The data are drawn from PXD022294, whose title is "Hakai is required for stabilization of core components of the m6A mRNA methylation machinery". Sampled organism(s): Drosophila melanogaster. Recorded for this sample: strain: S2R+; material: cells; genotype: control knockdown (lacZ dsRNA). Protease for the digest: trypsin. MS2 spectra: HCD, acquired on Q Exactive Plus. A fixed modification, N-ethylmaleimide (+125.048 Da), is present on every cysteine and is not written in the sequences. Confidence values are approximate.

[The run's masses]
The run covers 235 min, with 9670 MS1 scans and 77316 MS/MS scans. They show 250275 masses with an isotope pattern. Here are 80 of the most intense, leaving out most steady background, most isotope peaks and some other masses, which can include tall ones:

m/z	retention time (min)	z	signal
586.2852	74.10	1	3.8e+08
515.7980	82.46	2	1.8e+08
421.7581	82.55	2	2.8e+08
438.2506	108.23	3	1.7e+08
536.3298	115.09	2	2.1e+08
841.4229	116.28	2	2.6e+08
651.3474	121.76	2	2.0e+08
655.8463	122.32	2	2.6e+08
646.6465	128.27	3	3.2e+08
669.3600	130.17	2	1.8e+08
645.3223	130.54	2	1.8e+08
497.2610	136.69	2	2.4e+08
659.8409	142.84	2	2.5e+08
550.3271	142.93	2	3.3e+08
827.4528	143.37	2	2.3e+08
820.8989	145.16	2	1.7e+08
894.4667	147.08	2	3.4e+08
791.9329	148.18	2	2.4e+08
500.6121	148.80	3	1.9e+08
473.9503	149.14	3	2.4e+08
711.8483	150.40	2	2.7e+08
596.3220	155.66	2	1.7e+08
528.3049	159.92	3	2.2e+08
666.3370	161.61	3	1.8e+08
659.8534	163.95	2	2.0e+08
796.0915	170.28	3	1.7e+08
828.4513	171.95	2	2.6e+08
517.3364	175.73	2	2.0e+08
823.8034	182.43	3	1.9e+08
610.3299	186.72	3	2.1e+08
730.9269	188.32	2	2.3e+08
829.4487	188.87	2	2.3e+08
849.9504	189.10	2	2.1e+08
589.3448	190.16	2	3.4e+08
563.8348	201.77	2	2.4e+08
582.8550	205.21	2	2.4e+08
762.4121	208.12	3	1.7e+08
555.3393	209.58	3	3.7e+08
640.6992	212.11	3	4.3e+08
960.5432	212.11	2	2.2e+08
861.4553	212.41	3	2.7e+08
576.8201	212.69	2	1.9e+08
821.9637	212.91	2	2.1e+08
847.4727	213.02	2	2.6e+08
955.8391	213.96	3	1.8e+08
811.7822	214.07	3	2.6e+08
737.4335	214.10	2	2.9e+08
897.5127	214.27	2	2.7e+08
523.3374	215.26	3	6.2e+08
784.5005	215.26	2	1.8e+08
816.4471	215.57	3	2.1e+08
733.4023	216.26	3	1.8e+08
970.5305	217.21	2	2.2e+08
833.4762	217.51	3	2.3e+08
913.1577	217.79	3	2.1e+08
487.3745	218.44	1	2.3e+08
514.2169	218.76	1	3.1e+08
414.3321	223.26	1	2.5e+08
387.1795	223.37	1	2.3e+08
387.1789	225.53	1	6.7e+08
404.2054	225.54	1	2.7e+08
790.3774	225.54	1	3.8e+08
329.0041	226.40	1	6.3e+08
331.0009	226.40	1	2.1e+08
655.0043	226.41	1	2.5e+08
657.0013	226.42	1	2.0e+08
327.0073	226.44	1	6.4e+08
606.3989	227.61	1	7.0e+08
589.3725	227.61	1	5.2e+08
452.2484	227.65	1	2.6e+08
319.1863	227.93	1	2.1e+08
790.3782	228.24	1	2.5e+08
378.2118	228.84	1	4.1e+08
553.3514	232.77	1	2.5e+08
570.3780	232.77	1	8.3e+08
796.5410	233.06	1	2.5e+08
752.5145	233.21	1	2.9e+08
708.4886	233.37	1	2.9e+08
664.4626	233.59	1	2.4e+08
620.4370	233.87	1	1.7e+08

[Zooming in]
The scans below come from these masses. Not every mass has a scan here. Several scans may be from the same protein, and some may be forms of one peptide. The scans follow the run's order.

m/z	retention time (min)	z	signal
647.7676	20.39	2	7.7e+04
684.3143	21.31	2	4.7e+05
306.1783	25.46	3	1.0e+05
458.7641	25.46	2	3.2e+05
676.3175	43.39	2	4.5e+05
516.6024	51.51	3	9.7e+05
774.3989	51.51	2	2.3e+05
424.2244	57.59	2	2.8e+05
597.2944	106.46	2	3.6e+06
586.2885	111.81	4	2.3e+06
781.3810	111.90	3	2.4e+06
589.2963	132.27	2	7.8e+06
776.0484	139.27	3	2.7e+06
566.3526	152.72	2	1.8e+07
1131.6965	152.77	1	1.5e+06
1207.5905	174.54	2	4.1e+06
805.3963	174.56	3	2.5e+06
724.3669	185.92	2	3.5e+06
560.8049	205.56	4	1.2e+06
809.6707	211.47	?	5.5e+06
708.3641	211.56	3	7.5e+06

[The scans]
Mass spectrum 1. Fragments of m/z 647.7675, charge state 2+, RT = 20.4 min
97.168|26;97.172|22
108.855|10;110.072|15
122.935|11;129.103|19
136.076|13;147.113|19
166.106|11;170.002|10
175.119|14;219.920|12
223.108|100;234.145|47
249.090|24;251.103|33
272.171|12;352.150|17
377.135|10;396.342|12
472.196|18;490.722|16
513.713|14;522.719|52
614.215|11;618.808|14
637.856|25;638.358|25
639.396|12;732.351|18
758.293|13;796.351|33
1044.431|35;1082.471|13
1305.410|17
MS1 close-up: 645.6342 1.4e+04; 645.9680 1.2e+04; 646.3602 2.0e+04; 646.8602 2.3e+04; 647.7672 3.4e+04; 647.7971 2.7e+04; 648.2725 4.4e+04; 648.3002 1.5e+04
Shortlist: {"SYTM(ox)M(ox)GTQESK": "confident, 99%"}
From: Kinesin heavy chain 73, isoform E (Khc-73, A0A0B4KFR5)
Labelled peaks:
  147.113 y1
  234.145 y2
  796.351 y7
  472.196 y8++
  1044.431 y9
  522.719 y9++
  251.103 b2
  352.150 b3
  129.103 y1-H2O
  732.351 y7-CH4SO
  490.722 y9-CH4SO++
  513.713 y9-H2O++
  223.108 a2
  249.090 internal TM(ox)
  136.076 immonium Y

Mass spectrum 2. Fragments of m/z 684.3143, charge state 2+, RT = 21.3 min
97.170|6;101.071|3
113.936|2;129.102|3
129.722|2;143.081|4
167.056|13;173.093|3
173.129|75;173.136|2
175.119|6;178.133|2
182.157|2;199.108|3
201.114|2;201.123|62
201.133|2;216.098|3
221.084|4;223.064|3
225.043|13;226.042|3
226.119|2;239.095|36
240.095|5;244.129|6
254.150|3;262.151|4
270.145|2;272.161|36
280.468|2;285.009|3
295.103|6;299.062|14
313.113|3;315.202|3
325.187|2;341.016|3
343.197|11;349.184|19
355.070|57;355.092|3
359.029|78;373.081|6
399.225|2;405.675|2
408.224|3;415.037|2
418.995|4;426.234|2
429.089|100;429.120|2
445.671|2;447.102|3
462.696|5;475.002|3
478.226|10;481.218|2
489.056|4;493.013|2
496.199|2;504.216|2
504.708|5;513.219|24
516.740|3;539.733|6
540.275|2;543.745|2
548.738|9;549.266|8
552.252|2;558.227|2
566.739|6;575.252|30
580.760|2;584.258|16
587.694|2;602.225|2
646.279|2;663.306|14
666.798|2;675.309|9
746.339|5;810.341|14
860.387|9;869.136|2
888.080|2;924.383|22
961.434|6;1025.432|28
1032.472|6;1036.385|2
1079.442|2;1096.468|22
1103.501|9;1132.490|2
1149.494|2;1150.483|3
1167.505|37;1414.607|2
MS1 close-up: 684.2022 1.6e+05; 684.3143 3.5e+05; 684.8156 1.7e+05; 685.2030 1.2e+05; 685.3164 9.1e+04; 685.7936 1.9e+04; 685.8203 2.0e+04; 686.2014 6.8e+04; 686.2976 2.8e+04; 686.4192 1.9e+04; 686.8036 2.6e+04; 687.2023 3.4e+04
Shortlist: {"TVAATNM(ox)NAESSR": "confident, 99%"}
From: Kinesin heavy chain 73, isoform E (Khc-73, A0A0B4KFR5)
Labelled peaks:
  175.119 y1
  262.151 y2
  349.184 y3
  478.226 y4
  549.266 y5
  663.306 y6
  810.341 y7
  405.675 y7++
  924.383 y8
  462.696 y8++
  1025.432 y9
  513.219 y9++
  1096.468 y10
  548.738 y10++
  1167.505 y11
  584.258 y11++
  201.123 b2
  272.161 b3
  343.197 b4
  646.279 y6-NH3
  746.339 y7-CH4SO
  860.387 y8-CH4SO
  961.434 y9-CH4SO
  481.218 y9-CH4SO++
  504.216 y9-H2O++
  504.708 y9-NH3++
  1032.472 y10-CH4SO
  1079.442 y10-NH3
  516.740 y10-CH4SO++
  539.733 y10-H2O++
  1103.501 y11-CH4SO
  1149.494 y11-H2O
  1150.483 y11-NH3
  575.252 y11-H2O++
  254.150 b3-H2O
  325.187 b4-H2O
  426.234 b5-H2O
  540.275 b6-H2O
  173.129 a2
  315.202 a4
  675.309 p-H2O++
  143.081 internal AA
  173.093 internal AT
  216.098 internal TN
  226.119 internal AAT-H2O
  244.129 internal AAT

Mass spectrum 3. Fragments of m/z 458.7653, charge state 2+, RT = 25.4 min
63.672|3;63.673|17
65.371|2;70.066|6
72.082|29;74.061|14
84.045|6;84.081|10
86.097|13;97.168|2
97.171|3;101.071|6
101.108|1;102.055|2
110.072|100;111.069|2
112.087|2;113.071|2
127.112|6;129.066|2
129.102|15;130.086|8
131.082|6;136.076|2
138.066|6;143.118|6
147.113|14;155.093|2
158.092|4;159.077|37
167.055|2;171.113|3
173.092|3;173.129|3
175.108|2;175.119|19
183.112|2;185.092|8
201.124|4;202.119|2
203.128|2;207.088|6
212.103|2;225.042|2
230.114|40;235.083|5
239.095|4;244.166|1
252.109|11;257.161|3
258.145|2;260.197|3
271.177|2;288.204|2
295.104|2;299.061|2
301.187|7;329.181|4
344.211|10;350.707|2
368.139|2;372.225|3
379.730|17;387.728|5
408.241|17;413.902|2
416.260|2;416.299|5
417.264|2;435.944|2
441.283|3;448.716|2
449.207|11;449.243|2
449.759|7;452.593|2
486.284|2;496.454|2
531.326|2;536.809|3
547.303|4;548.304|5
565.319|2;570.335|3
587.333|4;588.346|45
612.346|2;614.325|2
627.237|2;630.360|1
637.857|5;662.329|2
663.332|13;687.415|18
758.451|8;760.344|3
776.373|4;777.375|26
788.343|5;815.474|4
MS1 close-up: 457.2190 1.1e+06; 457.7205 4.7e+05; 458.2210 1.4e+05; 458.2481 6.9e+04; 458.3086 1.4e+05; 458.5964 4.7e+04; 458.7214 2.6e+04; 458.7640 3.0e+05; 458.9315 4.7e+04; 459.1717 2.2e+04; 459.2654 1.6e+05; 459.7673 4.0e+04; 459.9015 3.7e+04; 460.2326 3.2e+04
Shortlist: {"TGAVGDRLK": "confident, 99%"}
From: Kinesin heavy chain 73, isoform E (Khc-73, A0A0B4KFR5)
Labelled peaks:
  147.113 y1
  260.197 y2
  416.299 y3
  531.326 y4
  588.346 y5
  687.415 y6
  344.211 y6++
  758.451 y7
  379.730 y7++
  815.474 y8
  408.241 y8++
  159.077 b2
  230.114 b3
  329.181 b4
  129.102 y1-H2O
  130.086 y1-NH3
  257.161 y4-H2O++
  570.335 y5-H2O
  212.103 b3-H2O
  74.061 a1
  131.082 a2
  202.119 a3
  301.187 a4
  449.759 p-H2O++
  101.071 internal GA-CO
  129.066 internal GA
  143.118 internal AV-CO
  171.113 internal AV
  72.082 immonium V
  84.081 immonium K-NH3
  86.097 immonium L/I
  101.108 immonium K
  112.087 immonium R-NH3
Likely also present: HNDMQIR (2+, m/z 457.22): y1 175.119, b2 252.109, y2 288.204, y3 416.260, y4 547.303, y5 662.329, y6 776.373

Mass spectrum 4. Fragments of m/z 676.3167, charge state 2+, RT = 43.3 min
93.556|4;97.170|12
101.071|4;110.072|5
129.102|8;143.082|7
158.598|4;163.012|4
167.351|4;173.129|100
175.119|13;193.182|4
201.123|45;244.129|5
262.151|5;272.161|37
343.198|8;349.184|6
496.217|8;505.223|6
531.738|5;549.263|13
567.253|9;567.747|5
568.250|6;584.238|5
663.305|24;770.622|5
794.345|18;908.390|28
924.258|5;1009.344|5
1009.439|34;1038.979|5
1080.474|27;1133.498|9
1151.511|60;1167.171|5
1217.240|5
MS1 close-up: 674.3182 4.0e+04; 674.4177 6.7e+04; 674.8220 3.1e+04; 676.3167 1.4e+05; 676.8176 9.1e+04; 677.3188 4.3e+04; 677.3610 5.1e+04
Against scan 2, the neutral mass is about 16.00 Da lighter. Recurring here: that scan's b2, b3, b4, y1, y2, y3, y5 and y6. Moved by the same mass, divided by the ion's charge: scan 2's y7 to 794.345, y8 to 908.390, y9 to 1009.439, y9++ to 505.223, y10 to 1080.474.
Shortlist: {"TVAATNMNAESSR": "confident, 99%"}
From: Kinesin heavy chain 73, isoform E (Khc-73, A0A0B4KFR5)
Labelled peaks:
  175.119 y1
  262.151 y2
  349.184 y3
  549.263 y5
  663.305 y6
  794.345 y7
  908.390 y8
  1009.439 y9
  505.223 y9++
  1080.474 y10
  1151.511 y11
  201.123 b2
  272.161 b3
  343.198 b4
  496.217 y9-H2O++
  531.738 y10-H2O++
  1133.498 y11-H2O
  567.253 y11-H2O++
  567.747 y11-NH3++
  173.129 a2
  143.082 internal AA
  244.129 internal AAT
  568.250 y11-NH3++ M+1

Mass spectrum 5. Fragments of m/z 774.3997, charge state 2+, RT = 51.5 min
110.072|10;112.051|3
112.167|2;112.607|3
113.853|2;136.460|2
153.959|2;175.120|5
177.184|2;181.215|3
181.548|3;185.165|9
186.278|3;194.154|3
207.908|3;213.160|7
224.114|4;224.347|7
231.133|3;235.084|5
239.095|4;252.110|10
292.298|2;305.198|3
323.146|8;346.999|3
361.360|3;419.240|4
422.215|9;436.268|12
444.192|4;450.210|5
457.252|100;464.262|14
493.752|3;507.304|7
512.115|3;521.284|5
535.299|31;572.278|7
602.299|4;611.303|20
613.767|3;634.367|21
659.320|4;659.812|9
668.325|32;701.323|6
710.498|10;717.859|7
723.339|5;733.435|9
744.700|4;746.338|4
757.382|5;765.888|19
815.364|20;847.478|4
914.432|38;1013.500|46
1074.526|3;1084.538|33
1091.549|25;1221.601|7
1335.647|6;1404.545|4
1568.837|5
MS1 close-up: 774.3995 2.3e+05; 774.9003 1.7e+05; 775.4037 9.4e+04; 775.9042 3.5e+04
Shortlist: {"IVNHAVVNEDPNAR": "confident, 99%"}
From: Kinesin heavy chain 73, isoform E (Khc-73, A0A0B4KFR5)
Labelled peaks:
  175.120 y1
  457.252 y4
  572.278 y5
  701.323 y6
  815.364 y7
  914.432 y8
  1013.500 y9
  1084.538 y10
  1221.601 y11
  611.303 y11++
  1335.647 y12
  668.325 y12++
  717.859 y13++
  213.160 b2
  464.262 b4
  535.299 b5
  634.367 b6
  733.435 b7
  847.478 b8
  1091.549 b10
  602.299 y11-H2O++
  659.320 y12-H2O++
  659.812 y12-NH3++
  1074.526 b10-NH3
  185.165 a2
  436.268 a4
  507.304 a5
  765.888 p-NH3++
  224.114 internal NH-CO
  252.110 internal NH
  323.146 internal NHA
  422.215 internal VNHA
  110.072 immonium H

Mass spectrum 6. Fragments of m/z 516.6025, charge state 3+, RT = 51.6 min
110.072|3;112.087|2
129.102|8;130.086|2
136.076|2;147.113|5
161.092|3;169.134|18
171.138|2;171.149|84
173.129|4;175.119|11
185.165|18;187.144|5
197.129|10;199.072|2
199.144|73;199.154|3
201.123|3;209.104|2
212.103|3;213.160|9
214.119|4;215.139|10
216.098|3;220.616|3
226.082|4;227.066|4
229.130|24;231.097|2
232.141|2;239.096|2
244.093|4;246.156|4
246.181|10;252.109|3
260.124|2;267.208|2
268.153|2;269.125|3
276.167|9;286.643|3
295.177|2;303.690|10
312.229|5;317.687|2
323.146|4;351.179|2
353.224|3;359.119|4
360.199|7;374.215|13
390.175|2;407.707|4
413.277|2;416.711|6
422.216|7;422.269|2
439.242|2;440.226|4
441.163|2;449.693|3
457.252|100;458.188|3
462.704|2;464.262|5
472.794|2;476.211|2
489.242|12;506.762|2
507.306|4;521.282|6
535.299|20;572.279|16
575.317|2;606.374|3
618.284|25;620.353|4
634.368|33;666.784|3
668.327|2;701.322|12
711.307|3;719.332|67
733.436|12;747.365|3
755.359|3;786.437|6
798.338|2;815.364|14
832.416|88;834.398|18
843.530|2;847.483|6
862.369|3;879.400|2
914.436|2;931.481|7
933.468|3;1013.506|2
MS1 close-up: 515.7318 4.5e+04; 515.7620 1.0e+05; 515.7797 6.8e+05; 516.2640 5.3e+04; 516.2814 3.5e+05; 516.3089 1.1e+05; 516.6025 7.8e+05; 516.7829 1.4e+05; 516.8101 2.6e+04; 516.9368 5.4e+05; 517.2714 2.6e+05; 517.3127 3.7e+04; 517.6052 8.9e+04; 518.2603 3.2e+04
The same neutral mass as scan 5, in a different charge state and at about the same time. Shared peaks include that scan's y1, y4, y5, y6, y7, y8, y9 and y12++.
Shortlist: {"IVNHAVVNEDPNAR": "confident, 99%"}
From: Kinesin heavy chain 73, isoform E (Khc-73, A0A0B4KFR5)
Labelled peaks:
  175.119 y1
  246.156 y2
  360.199 y3
  457.252 y4
  229.130 y4++
  572.279 y5
  286.643 y5++
  701.322 y6
  815.364 y7
  914.436 y8
  1013.506 y9
  668.327 y12++
  213.160 b2
  464.262 b4
  535.299 b5
  268.153 b5++
  634.368 b6
  317.687 b6++
  733.436 b7
  847.483 b8
  439.242 y4-H2O
  440.226 y4-NH3
  220.616 y4-NH3++
  798.338 y7-NH3
  185.165 a2
  507.306 a5
  606.374 a6
  323.146 internal NHA
  351.179 internal VNH
  359.119 internal NED
  422.216 internal VNHA
  458.188 internal VNED
  110.072 immonium H
  112.087 immonium R-NH3
Likely also present: VVITEDAQR (2+, m/z 515.78): b2 199.144, b3 312.229, y3 374.215, b4 413.277, y4 489.242, y5 618.284, y6 719.332, y7 832.416, y8 931.481

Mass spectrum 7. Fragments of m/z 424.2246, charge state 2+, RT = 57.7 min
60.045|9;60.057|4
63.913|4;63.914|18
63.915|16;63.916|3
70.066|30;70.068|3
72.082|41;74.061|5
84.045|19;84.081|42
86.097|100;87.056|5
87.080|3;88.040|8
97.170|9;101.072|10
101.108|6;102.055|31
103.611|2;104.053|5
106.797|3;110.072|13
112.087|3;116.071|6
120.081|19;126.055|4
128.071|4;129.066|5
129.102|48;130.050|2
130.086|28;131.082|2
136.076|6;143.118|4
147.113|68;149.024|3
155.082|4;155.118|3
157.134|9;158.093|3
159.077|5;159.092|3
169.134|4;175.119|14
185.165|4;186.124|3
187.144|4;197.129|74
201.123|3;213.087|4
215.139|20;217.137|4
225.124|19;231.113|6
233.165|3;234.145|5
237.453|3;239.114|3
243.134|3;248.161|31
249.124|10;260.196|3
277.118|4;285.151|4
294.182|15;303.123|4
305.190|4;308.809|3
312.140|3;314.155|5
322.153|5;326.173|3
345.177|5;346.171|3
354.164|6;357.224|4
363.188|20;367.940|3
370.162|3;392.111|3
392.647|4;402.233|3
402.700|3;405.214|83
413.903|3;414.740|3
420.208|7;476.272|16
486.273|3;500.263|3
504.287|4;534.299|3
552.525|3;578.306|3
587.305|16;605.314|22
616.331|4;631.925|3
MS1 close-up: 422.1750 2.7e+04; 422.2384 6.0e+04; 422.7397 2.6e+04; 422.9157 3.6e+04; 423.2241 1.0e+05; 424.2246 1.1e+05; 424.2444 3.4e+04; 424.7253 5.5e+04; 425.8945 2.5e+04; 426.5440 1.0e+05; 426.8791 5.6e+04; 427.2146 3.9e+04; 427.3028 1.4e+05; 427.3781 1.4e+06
Shortlist: {"EIELDTK": "probable, 90%"}
From: Kinesin heavy chain 73, isoform E (Khc-73, A0A0B4KFR5)
Labelled peaks:
  147.113 y1
  248.161 y2
  363.188 y3
  476.272 y4
  605.314 y5
  243.134 b2
  129.102 y1-H2O
  130.086 y1-NH3
  345.177 y3-H2O
  587.305 y5-H2O
  225.124 b2-H2O
  354.164 b3-H2O
  102.055 a1
  215.139 a2
  74.061 immonium T
  84.045 immonium E-H2O
  84.081 immonium K-NH3
  86.097 immonium L/I
  88.040 immonium D
  101.108 immonium K

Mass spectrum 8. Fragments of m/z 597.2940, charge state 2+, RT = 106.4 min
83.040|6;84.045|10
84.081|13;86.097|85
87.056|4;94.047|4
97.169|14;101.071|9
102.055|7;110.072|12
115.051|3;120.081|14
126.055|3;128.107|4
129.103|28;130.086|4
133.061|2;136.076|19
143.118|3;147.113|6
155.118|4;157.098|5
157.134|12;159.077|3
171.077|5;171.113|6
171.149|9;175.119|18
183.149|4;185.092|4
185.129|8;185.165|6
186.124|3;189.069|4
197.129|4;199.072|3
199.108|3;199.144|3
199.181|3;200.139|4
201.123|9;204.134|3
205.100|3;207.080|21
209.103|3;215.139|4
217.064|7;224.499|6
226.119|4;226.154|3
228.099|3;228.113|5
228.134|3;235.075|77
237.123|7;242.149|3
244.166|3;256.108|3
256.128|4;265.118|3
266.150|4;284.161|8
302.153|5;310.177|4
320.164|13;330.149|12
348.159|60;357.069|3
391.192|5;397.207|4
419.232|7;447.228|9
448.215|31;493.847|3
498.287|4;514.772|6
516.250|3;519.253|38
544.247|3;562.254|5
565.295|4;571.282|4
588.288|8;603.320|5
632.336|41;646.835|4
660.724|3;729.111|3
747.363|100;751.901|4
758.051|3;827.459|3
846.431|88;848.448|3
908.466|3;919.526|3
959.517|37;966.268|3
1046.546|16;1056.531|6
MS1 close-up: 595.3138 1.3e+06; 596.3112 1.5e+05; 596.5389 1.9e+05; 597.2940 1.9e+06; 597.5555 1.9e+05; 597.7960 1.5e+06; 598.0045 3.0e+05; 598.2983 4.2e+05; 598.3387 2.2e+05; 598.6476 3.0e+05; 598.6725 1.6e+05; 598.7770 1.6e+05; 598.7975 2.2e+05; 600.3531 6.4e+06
Shortlist: {"M(ox)SLVDLAGSER": "confident, 99%"}
From: Kinesin heavy chain 73, isoform E (Khc-73, A0A0B4KFR5)
Labelled peaks:
  175.119 y1
  391.192 y3
  448.215 y4
  519.253 y5
  632.336 y6
  747.363 y7
  846.431 y8
  959.517 y9
  1046.546 y10
  235.075 b2
  348.159 b3
  447.228 b4
  562.254 b5
  514.772 y10-H2O++
  171.077 b2-CH4SO
  217.064 b2-H2O
  284.161 b3-CH4SO
  330.149 b3-H2O
  544.247 b5-H2O
  207.080 a2
  320.164 a3
  419.232 a4
  565.295 p-CH4SO++
  588.288 p-H2O++
  157.134 internal LA-CO
  185.129 internal LA
  201.123 internal SL
  242.149 internal LAG
  84.045 immonium E-H2O
  86.097 immonium L/I
  102.055 immonium E

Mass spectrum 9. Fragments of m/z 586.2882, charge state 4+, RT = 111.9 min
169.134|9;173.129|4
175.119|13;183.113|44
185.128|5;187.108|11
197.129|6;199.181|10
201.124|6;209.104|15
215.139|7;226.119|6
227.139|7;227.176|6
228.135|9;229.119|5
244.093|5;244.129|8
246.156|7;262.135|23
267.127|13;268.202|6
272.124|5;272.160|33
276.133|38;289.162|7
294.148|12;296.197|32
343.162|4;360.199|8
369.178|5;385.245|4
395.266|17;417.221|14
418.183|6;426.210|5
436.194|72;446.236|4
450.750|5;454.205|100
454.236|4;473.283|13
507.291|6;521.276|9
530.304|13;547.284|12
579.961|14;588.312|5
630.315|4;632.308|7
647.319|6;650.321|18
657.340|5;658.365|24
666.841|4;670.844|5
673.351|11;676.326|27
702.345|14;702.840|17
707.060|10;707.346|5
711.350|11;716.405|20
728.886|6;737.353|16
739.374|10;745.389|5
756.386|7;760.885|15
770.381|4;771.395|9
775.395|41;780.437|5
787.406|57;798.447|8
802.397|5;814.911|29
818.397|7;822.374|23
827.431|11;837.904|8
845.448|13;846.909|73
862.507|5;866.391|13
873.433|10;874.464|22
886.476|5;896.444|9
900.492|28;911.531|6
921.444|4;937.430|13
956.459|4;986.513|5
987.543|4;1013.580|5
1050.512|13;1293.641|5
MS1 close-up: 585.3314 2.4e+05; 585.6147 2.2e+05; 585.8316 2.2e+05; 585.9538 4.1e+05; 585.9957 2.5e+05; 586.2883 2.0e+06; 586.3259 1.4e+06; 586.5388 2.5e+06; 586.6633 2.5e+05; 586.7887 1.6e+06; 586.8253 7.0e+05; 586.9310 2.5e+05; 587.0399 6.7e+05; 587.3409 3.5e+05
Shortlist: {"HATGSPVGDVQDKLAESENLM(ox)K": "confident, 99%"}
From: Kinesin heavy chain 73, isoform E (Khc-73, A0A0B4KFR5)
Labelled peaks:
  294.148 y2
  521.276 y4
  737.353 y6
  369.178 y6++
  866.391 y7
  937.430 y8
  1050.512 y9
  1293.641 y11
  647.319 y11++
  711.350 y12++
  760.885 y13++
  818.397 y14++
  896.444 y16++
  630.315 y17+++
  209.104 b2
  454.205 b5
  276.133 b6++
  650.321 b7
  707.346 b8
  822.374 b9
  921.444 b10
  846.909 b17++
  673.351 y6-CH4SO
  802.397 y7-CH4SO
  873.433 y8-CH4SO
  986.513 y9-CH4SO
  702.345 y12-H2O++
  702.840 y12-NH3++
  728.886 y13-CH4SO++
  436.194 b5-H2O
  267.127 b6-H2O++
  632.308 b7-H2O
  837.904 b17-H2O++
  426.210 a5
  272.124 internal VGD
  343.162 internal DVQ

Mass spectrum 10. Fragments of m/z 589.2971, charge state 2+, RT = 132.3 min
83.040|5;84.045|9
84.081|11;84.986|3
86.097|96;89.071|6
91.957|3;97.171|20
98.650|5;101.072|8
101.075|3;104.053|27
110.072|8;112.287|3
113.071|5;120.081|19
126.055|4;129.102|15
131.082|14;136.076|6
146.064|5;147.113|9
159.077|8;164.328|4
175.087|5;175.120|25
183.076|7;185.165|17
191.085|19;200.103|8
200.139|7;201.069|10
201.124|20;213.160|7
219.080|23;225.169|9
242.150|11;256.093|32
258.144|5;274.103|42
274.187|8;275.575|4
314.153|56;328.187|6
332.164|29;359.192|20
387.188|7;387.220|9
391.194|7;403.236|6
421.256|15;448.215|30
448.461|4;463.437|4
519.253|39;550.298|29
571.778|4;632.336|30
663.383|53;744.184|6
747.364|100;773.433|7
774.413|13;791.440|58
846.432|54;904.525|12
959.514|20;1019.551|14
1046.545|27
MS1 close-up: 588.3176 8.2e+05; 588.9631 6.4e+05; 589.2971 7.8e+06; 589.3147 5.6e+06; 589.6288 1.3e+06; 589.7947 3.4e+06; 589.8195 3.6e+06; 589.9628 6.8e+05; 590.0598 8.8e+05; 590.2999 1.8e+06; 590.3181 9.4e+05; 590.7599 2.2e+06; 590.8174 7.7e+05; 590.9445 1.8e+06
Relative to scan 8, this peptide measures about 15.99 Da lighter. The peaks in common include scan 8's y3, y4, y5, y6, y7, y8, y9 and y10. Moved by the same mass: scan 8's b2 to 219.080, b3 to 332.164.
Shortlist: {"MSLVDLAGSER": "confident, 99%"}
From: Kinesin heavy chain 73, isoform E (Khc-73, A0A0B4KFR5)
Labelled peaks:
  175.120 y1
  391.194 y3
  448.215 y4
  519.253 y5
  632.336 y6
  747.364 y7
  846.432 y8
  959.514 y9
  1046.545 y10
  219.080 b2
  332.164 b3
  201.069 b2-H2O
  314.153 b3-H2O
  191.085 a2
  185.165 internal LV-CO
  201.124 internal SL
  213.160 internal LV
  242.150 internal LAG
  328.187 internal LVD
  84.045 immonium E-H2O
  86.097 immonium L/I
  104.053 immonium M
Likely also present: ASDIQLEFVR (2+, m/z 589.32): b2 159.077, b3 274.103, y2 274.187, b4 387.188, y3 421.256, y4 550.298, y5 663.383, y6 791.440, y7 904.525, y8 1019.551

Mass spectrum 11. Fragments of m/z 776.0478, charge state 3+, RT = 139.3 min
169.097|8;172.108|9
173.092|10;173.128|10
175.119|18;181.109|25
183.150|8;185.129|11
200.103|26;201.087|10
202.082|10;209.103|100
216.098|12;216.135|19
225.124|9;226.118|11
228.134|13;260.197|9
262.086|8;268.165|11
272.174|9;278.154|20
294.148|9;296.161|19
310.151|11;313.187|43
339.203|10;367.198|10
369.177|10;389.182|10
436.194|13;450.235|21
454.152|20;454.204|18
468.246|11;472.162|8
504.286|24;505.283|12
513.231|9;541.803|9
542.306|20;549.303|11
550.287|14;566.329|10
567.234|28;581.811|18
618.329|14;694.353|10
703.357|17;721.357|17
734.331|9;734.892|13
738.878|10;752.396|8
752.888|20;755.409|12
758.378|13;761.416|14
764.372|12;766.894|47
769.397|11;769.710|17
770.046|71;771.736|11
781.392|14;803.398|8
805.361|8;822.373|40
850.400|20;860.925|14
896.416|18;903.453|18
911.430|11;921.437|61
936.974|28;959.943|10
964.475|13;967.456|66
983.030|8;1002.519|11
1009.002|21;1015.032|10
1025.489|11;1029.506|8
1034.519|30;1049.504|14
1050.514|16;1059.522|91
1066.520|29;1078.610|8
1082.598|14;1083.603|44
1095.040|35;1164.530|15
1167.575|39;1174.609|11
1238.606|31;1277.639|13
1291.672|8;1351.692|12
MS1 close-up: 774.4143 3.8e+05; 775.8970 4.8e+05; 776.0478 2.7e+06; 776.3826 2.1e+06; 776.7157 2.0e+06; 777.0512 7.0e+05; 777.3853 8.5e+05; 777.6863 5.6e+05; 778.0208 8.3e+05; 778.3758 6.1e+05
Against scan 9, this peptide measures about 16.00 Da lighter. Recurring here: that scan's b2, b5, b9 and b10. Shifted by that mass: that scan's y2 to 278.154, y4 to 505.283, y6 to 721.357, y7 to 850.400, y9 to 1034.519.
Shortlist: {"HATGSPVGDVQDKLAESENLMK": "confident, 99%"}
From: Kinesin heavy chain 73, isoform E (Khc-73, A0A0B4KFR5)
Labelled peaks:
  278.154 y2
  505.283 y4
  721.357 y6
  850.400 y7
  1034.519 y9
  581.811 y10++
  1277.639 y11
  752.888 y13++
  936.974 y17++
  1009.002 y19++
  1059.522 y20++
  1095.040 y21++
  209.103 b2
  310.151 b3
  454.204 b5
  822.373 b9
  921.437 b10
  1049.504 b11
  1164.530 b12
  703.357 b14++
  738.878 b15++
  803.398 b16++
  911.430 b18++
  1050.514 y20-H2O++
  436.194 b5-H2O
  694.353 b14-H2O++
  959.943 b19-NH3++
  181.109 a2
  770.046 p-H2O+++
  173.092 internal AT
  185.129 internal LA
  201.087 internal AE
  228.134 internal VQ
  369.177 internal PVGD
  468.246 internal PVGDV
Likely also present: QALATVADYNPLM(ox)K (2+, m/z 775.90): b2 200.103, y2 294.148, b3 313.187, y4 504.286, y5 618.329, y6 781.392, y7 896.416, y8 967.456, y9 1066.520, y10 1167.575, y11 1238.606, y12 1351.692

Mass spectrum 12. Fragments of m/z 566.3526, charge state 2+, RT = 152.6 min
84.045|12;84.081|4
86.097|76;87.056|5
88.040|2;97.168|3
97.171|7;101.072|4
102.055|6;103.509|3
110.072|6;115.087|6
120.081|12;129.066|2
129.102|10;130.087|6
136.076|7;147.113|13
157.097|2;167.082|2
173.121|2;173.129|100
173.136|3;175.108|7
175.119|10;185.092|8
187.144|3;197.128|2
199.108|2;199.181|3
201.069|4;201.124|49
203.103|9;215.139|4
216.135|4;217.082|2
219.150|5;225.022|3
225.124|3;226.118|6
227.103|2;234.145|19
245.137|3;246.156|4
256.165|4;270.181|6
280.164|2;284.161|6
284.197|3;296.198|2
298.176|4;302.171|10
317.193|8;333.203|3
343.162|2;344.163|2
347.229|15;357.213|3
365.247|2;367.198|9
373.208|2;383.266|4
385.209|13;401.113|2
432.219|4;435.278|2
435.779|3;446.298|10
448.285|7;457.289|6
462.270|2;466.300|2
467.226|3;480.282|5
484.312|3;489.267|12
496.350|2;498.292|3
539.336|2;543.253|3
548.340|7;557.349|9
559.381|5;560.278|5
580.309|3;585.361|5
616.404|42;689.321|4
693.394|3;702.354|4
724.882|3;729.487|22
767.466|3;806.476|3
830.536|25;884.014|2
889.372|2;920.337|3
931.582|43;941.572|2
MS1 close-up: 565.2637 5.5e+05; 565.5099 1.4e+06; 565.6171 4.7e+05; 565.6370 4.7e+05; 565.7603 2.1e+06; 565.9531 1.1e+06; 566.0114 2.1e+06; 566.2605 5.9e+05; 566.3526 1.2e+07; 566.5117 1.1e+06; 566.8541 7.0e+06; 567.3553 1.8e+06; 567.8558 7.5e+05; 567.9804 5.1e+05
Shortlist: {"SLTTLGLVISK": "confident, 99%"}
From: Kinesin heavy chain 73, isoform E (Khc-73, A0A0B4KFR5)
Labelled peaks:
  147.113 y1
  234.145 y2
  347.229 y3
  446.298 y4
  559.381 y5
  616.404 y6
  729.487 y7
  365.247 y7++
  830.536 y8
  931.582 y9
  201.124 b2
  302.171 b3
  129.102 y1-H2O
  130.087 y1-NH3
  216.135 y2-H2O
  457.289 y9-H2O++
  284.161 b3-H2O
  385.209 b4-H2O
  498.292 b5-H2O
  767.466 b8-H2O
  173.129 a2
  557.349 p-H2O++
  175.108 internal TT-CO
  185.092 internal TT-H2O
  187.144 internal LT-CO
  197.128 internal LT-H2O
  203.103 internal TT
  215.139 internal LT
  270.181 internal GLV
  284.197 internal LGL
  373.208 internal TTLG
  383.266 internal LGLV
  84.081 immonium K-NH3
  86.097 immonium L/I

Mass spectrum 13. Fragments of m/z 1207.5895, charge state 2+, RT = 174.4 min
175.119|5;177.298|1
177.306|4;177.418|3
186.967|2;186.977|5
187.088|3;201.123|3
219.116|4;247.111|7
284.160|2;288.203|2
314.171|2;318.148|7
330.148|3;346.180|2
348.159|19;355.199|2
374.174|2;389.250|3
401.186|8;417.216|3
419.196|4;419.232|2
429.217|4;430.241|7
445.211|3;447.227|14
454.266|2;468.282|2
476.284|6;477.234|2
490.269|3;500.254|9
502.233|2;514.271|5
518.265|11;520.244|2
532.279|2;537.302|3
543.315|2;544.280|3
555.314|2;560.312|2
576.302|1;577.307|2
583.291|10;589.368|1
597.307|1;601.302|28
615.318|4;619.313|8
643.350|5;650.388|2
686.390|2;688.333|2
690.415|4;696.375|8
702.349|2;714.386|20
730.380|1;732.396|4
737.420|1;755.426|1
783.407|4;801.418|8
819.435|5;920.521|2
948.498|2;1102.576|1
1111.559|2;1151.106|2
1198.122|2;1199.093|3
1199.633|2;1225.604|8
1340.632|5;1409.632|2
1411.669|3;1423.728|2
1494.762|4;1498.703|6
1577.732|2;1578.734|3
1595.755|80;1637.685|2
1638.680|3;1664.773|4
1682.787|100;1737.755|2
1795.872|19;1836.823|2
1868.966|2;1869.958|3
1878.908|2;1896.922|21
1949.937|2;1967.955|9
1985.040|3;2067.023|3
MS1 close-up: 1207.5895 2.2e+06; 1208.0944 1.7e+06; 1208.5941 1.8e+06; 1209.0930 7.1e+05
Shortlist: {"TVM(ox)VATISPSADNYEETLSTLR": "confident, 99%"}
From: Kinesin heavy chain 73, isoform E (Khc-73, A0A0B4KFR5)
Labelled peaks:
  175.119 y1
  288.203 y2
  389.250 y3
  476.284 y4
  589.368 y5
  690.415 y6
  948.498 y8
  1111.559 y9
  1225.604 y10
  1340.632 y11
  1411.669 y12
  1498.703 y13
  1682.787 y15
  1795.872 y16
  1896.922 y17
  1967.955 y18
  2067.023 y19
  201.123 b2
  348.159 b3
  447.227 b4
  518.265 b5
  619.313 b6
  732.396 b7
  819.435 b8
  1578.734 y14-NH3
  1664.773 y15-H2O
  1878.908 y17-H2O
  1949.937 y18-H2O
  284.160 b3-CH4SO
  330.148 b3-H2O
  429.217 b4-H2O
  454.266 b5-CH4SO
  500.254 b5-H2O
  555.314 b6-CH4SO
  601.302 b6-H2O
  714.386 b7-H2O
  755.426 b8-CH4SO
  801.418 b8-H2O
  419.232 a4
  490.269 a5
  219.116 internal VM(ox)-CO
  247.111 internal VM(ox)
  318.148 internal M(ox)VA
  346.180 internal VM(ox)V
  417.216 internal VM(ox)VA
  419.196 internal M(ox)VAT

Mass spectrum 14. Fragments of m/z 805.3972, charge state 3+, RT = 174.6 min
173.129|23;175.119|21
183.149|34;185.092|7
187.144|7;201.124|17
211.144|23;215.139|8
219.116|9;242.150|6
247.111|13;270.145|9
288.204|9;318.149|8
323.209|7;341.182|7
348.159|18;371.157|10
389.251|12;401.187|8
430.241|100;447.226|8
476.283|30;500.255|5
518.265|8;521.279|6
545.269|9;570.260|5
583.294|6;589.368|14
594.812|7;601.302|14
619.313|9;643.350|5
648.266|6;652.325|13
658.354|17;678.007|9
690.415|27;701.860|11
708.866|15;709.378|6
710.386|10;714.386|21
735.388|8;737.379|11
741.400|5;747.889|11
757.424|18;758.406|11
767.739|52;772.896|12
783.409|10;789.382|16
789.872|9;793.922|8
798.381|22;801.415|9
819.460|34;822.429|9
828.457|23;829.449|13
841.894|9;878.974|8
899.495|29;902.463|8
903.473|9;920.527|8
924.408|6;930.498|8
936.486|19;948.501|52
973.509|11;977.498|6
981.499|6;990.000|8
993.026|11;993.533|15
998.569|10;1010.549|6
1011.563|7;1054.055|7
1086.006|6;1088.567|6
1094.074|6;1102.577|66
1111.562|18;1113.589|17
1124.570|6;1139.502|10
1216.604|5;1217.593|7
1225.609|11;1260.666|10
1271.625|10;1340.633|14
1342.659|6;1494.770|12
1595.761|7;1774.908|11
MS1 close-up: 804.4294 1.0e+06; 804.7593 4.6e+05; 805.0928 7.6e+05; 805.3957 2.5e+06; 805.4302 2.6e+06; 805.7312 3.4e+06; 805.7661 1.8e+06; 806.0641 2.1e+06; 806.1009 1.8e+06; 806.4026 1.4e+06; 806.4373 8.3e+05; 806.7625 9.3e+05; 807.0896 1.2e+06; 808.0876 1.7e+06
Same neutral mass as scan 13, at another charge and at about the same time. The peaks in common include that scan's y3, y4, y5, y6, y8, y9, y10 and y11.
Shortlist: {"TVM(ox)VATISPSADNYEETLSTLR": "confident, 99%"}
From: Kinesin heavy chain 73, isoform E (Khc-73, A0A0B4KFR5)
Labelled peaks:
  175.119 y1
  288.204 y2
  389.251 y3
  476.283 y4
  589.368 y5
  690.415 y6
  819.460 y7
  948.501 y8
  1111.562 y9
  1225.609 y10
  1340.633 y11
  1595.761 y14
  798.381 y14++
  841.894 y15++
  201.124 b2
  348.159 b3
  447.226 b4
  518.265 b5
  619.313 b6
  930.498 y8-H2O
  789.382 y14-H2O++
  789.872 y14-NH3++
  500.255 b5-H2O
  601.302 b6-H2O
  714.386 b7-H2O
  801.415 b8-H2O
  1010.549 b11-CH4SO
  173.129 a2
  318.149 internal M(ox)VA
  371.157 internal PSAD
  648.266 internal PSADNY

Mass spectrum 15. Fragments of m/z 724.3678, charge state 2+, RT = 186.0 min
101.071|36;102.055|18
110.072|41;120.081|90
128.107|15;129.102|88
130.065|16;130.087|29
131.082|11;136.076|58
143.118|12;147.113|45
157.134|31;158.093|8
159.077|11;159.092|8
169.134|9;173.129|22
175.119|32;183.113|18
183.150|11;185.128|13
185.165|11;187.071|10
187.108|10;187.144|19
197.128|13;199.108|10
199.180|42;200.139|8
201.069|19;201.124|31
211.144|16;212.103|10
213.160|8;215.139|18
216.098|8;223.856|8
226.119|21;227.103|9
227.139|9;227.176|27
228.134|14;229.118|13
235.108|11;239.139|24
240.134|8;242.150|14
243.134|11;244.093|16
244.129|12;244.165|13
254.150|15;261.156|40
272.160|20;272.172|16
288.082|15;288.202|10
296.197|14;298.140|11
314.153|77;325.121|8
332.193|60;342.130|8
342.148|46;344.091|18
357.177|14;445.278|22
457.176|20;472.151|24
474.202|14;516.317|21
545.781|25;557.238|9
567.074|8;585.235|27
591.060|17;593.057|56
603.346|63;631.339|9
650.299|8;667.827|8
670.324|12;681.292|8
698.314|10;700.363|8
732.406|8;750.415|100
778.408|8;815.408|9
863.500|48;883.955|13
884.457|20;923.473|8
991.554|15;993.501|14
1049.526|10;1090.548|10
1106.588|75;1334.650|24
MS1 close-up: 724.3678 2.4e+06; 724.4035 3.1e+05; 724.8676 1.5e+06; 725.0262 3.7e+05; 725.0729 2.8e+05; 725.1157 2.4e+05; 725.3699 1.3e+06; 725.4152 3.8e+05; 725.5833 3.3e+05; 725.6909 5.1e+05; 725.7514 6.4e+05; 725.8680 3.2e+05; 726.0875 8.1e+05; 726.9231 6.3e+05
Shortlist: {"LCDQLFSAIANK": "confident, 99%"}
From: Kinesin heavy chain 73, isoform E (Khc-73, A0A0B4KFR5)
Labelled peaks:
  147.113 y1
  261.156 y2
  332.193 y3
  445.278 y4
  516.317 y5
  603.346 y6
  750.415 y7
  863.500 y8
  991.554 y9
  1106.588 y10
  1334.650 y11
  667.827 y11++
  342.148 b2
  457.176 b3
  585.235 b4
  698.314 b5
  129.102 y1-H2O
  130.087 y1-NH3
  244.129 y2-NH3
  732.406 y7-H2O
  681.292 b5-NH3
  314.153 a2
  557.238 a4
  670.324 a5
  254.150 internal SAI-H2O
  272.160 internal SAI
  357.177 internal DQL
  472.151 internal CDQ
  101.071 immonium Q
  120.081 immonium F

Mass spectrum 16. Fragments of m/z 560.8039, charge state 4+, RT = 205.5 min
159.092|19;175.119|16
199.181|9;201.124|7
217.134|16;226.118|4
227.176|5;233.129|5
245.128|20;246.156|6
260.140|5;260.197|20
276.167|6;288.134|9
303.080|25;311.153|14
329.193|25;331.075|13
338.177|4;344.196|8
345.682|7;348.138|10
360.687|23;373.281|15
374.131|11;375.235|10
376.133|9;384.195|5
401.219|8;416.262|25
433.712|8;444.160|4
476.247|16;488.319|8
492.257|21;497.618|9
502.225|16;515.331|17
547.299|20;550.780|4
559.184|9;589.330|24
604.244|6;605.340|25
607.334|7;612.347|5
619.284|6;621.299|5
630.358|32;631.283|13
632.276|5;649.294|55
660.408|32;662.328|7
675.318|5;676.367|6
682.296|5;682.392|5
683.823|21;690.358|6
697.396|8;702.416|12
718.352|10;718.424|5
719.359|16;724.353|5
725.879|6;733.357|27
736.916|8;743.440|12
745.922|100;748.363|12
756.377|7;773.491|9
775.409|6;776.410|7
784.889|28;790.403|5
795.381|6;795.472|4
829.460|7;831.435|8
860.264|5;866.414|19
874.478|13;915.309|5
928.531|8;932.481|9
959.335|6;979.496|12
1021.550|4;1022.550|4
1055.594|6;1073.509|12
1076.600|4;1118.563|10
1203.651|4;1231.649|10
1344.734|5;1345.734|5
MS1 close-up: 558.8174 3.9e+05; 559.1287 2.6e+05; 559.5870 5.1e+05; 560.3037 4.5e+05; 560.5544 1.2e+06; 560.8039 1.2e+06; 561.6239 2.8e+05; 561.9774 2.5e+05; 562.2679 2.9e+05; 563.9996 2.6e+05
Shortlist: {"SGNDKFVPYRDSVLTWLLK as its M+2 isotope": "confident, 99%"}
From: Kinesin heavy chain 73, isoform E (Khc-73, A0A0B4KFR5)
Labelled peaks:
  260.197 y2
  373.281 y3
  660.408 y5
  773.491 y6
  697.396 y11++
  745.922 y12++
  497.618 y12+++
  374.131 b4
  502.225 b5
  649.294 b6
  748.363 b7
  683.823 b12++
  733.357 b13++
  736.916 y12-H2O++
  631.283 b6-H2O
  724.353 b13-H2O++
  621.299 a6
  344.196 internal FVP
  401.219 internal LTW
  619.284 internal PYRDS
  718.352 internal PYRDSV
  159.092 immonium W
  719.359 internal PYRDSV M+1

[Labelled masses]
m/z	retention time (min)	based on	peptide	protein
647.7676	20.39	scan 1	SYTM(ox)M(ox)GTQESK	Khc-73
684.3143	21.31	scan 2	TVAATNM(ox)NAESSR	Khc-73
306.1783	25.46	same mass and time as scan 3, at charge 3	TGAVGDRLK	Khc-73
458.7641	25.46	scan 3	TGAVGDRLK	Khc-73
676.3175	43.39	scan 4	TVAATNMNAESSR	Khc-73
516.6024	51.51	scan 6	IVNHAVVNEDPNAR	Khc-73
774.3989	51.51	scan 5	IVNHAVVNEDPNAR	Khc-73
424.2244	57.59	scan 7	EIELDTK	Khc-73
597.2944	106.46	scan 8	M(ox)SLVDLAGSER	Khc-73
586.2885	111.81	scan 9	HATGSPVGDVQDKLAESENLM(ox)K	Khc-73
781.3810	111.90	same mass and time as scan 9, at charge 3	HATGSPVGDVQDKLAESENLM(ox)K	Khc-73
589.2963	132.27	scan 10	MSLVDLAGSER	Khc-73
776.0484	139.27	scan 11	HATGSPVGDVQDKLAESENLMK	Khc-73
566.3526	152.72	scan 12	SLTTLGLVISK	Khc-73
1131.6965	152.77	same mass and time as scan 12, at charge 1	SLTTLGLVISK	Khc-73
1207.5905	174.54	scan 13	TVM(ox)VATISPSADNYEETLSTLR	Khc-73
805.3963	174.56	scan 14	TVM(ox)VATISPSADNYEETLSTLR	Khc-73
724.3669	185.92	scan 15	LCDQLFSAIANK	Khc-73
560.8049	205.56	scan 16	SGNDKFVPYRDSVLTWLLK as its M+2 isotope	Khc-73
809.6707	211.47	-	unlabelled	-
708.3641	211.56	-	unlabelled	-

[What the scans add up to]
- Scans 1, 2, 3, 4, 5, 6, 7, 8, 9, 10, 11, 12, 13, 14, 15 and 16: 11 peptides of Kinesin heavy chain 73, isoform E (Khc-73, A0A0B4KFR5). These scans cover residues 19-25, 107-117, 123-134, 206-218, 246-256, 260-268, 276-286, 296-314, 323-344, 352-365 and 383-404 of its 1957 residues.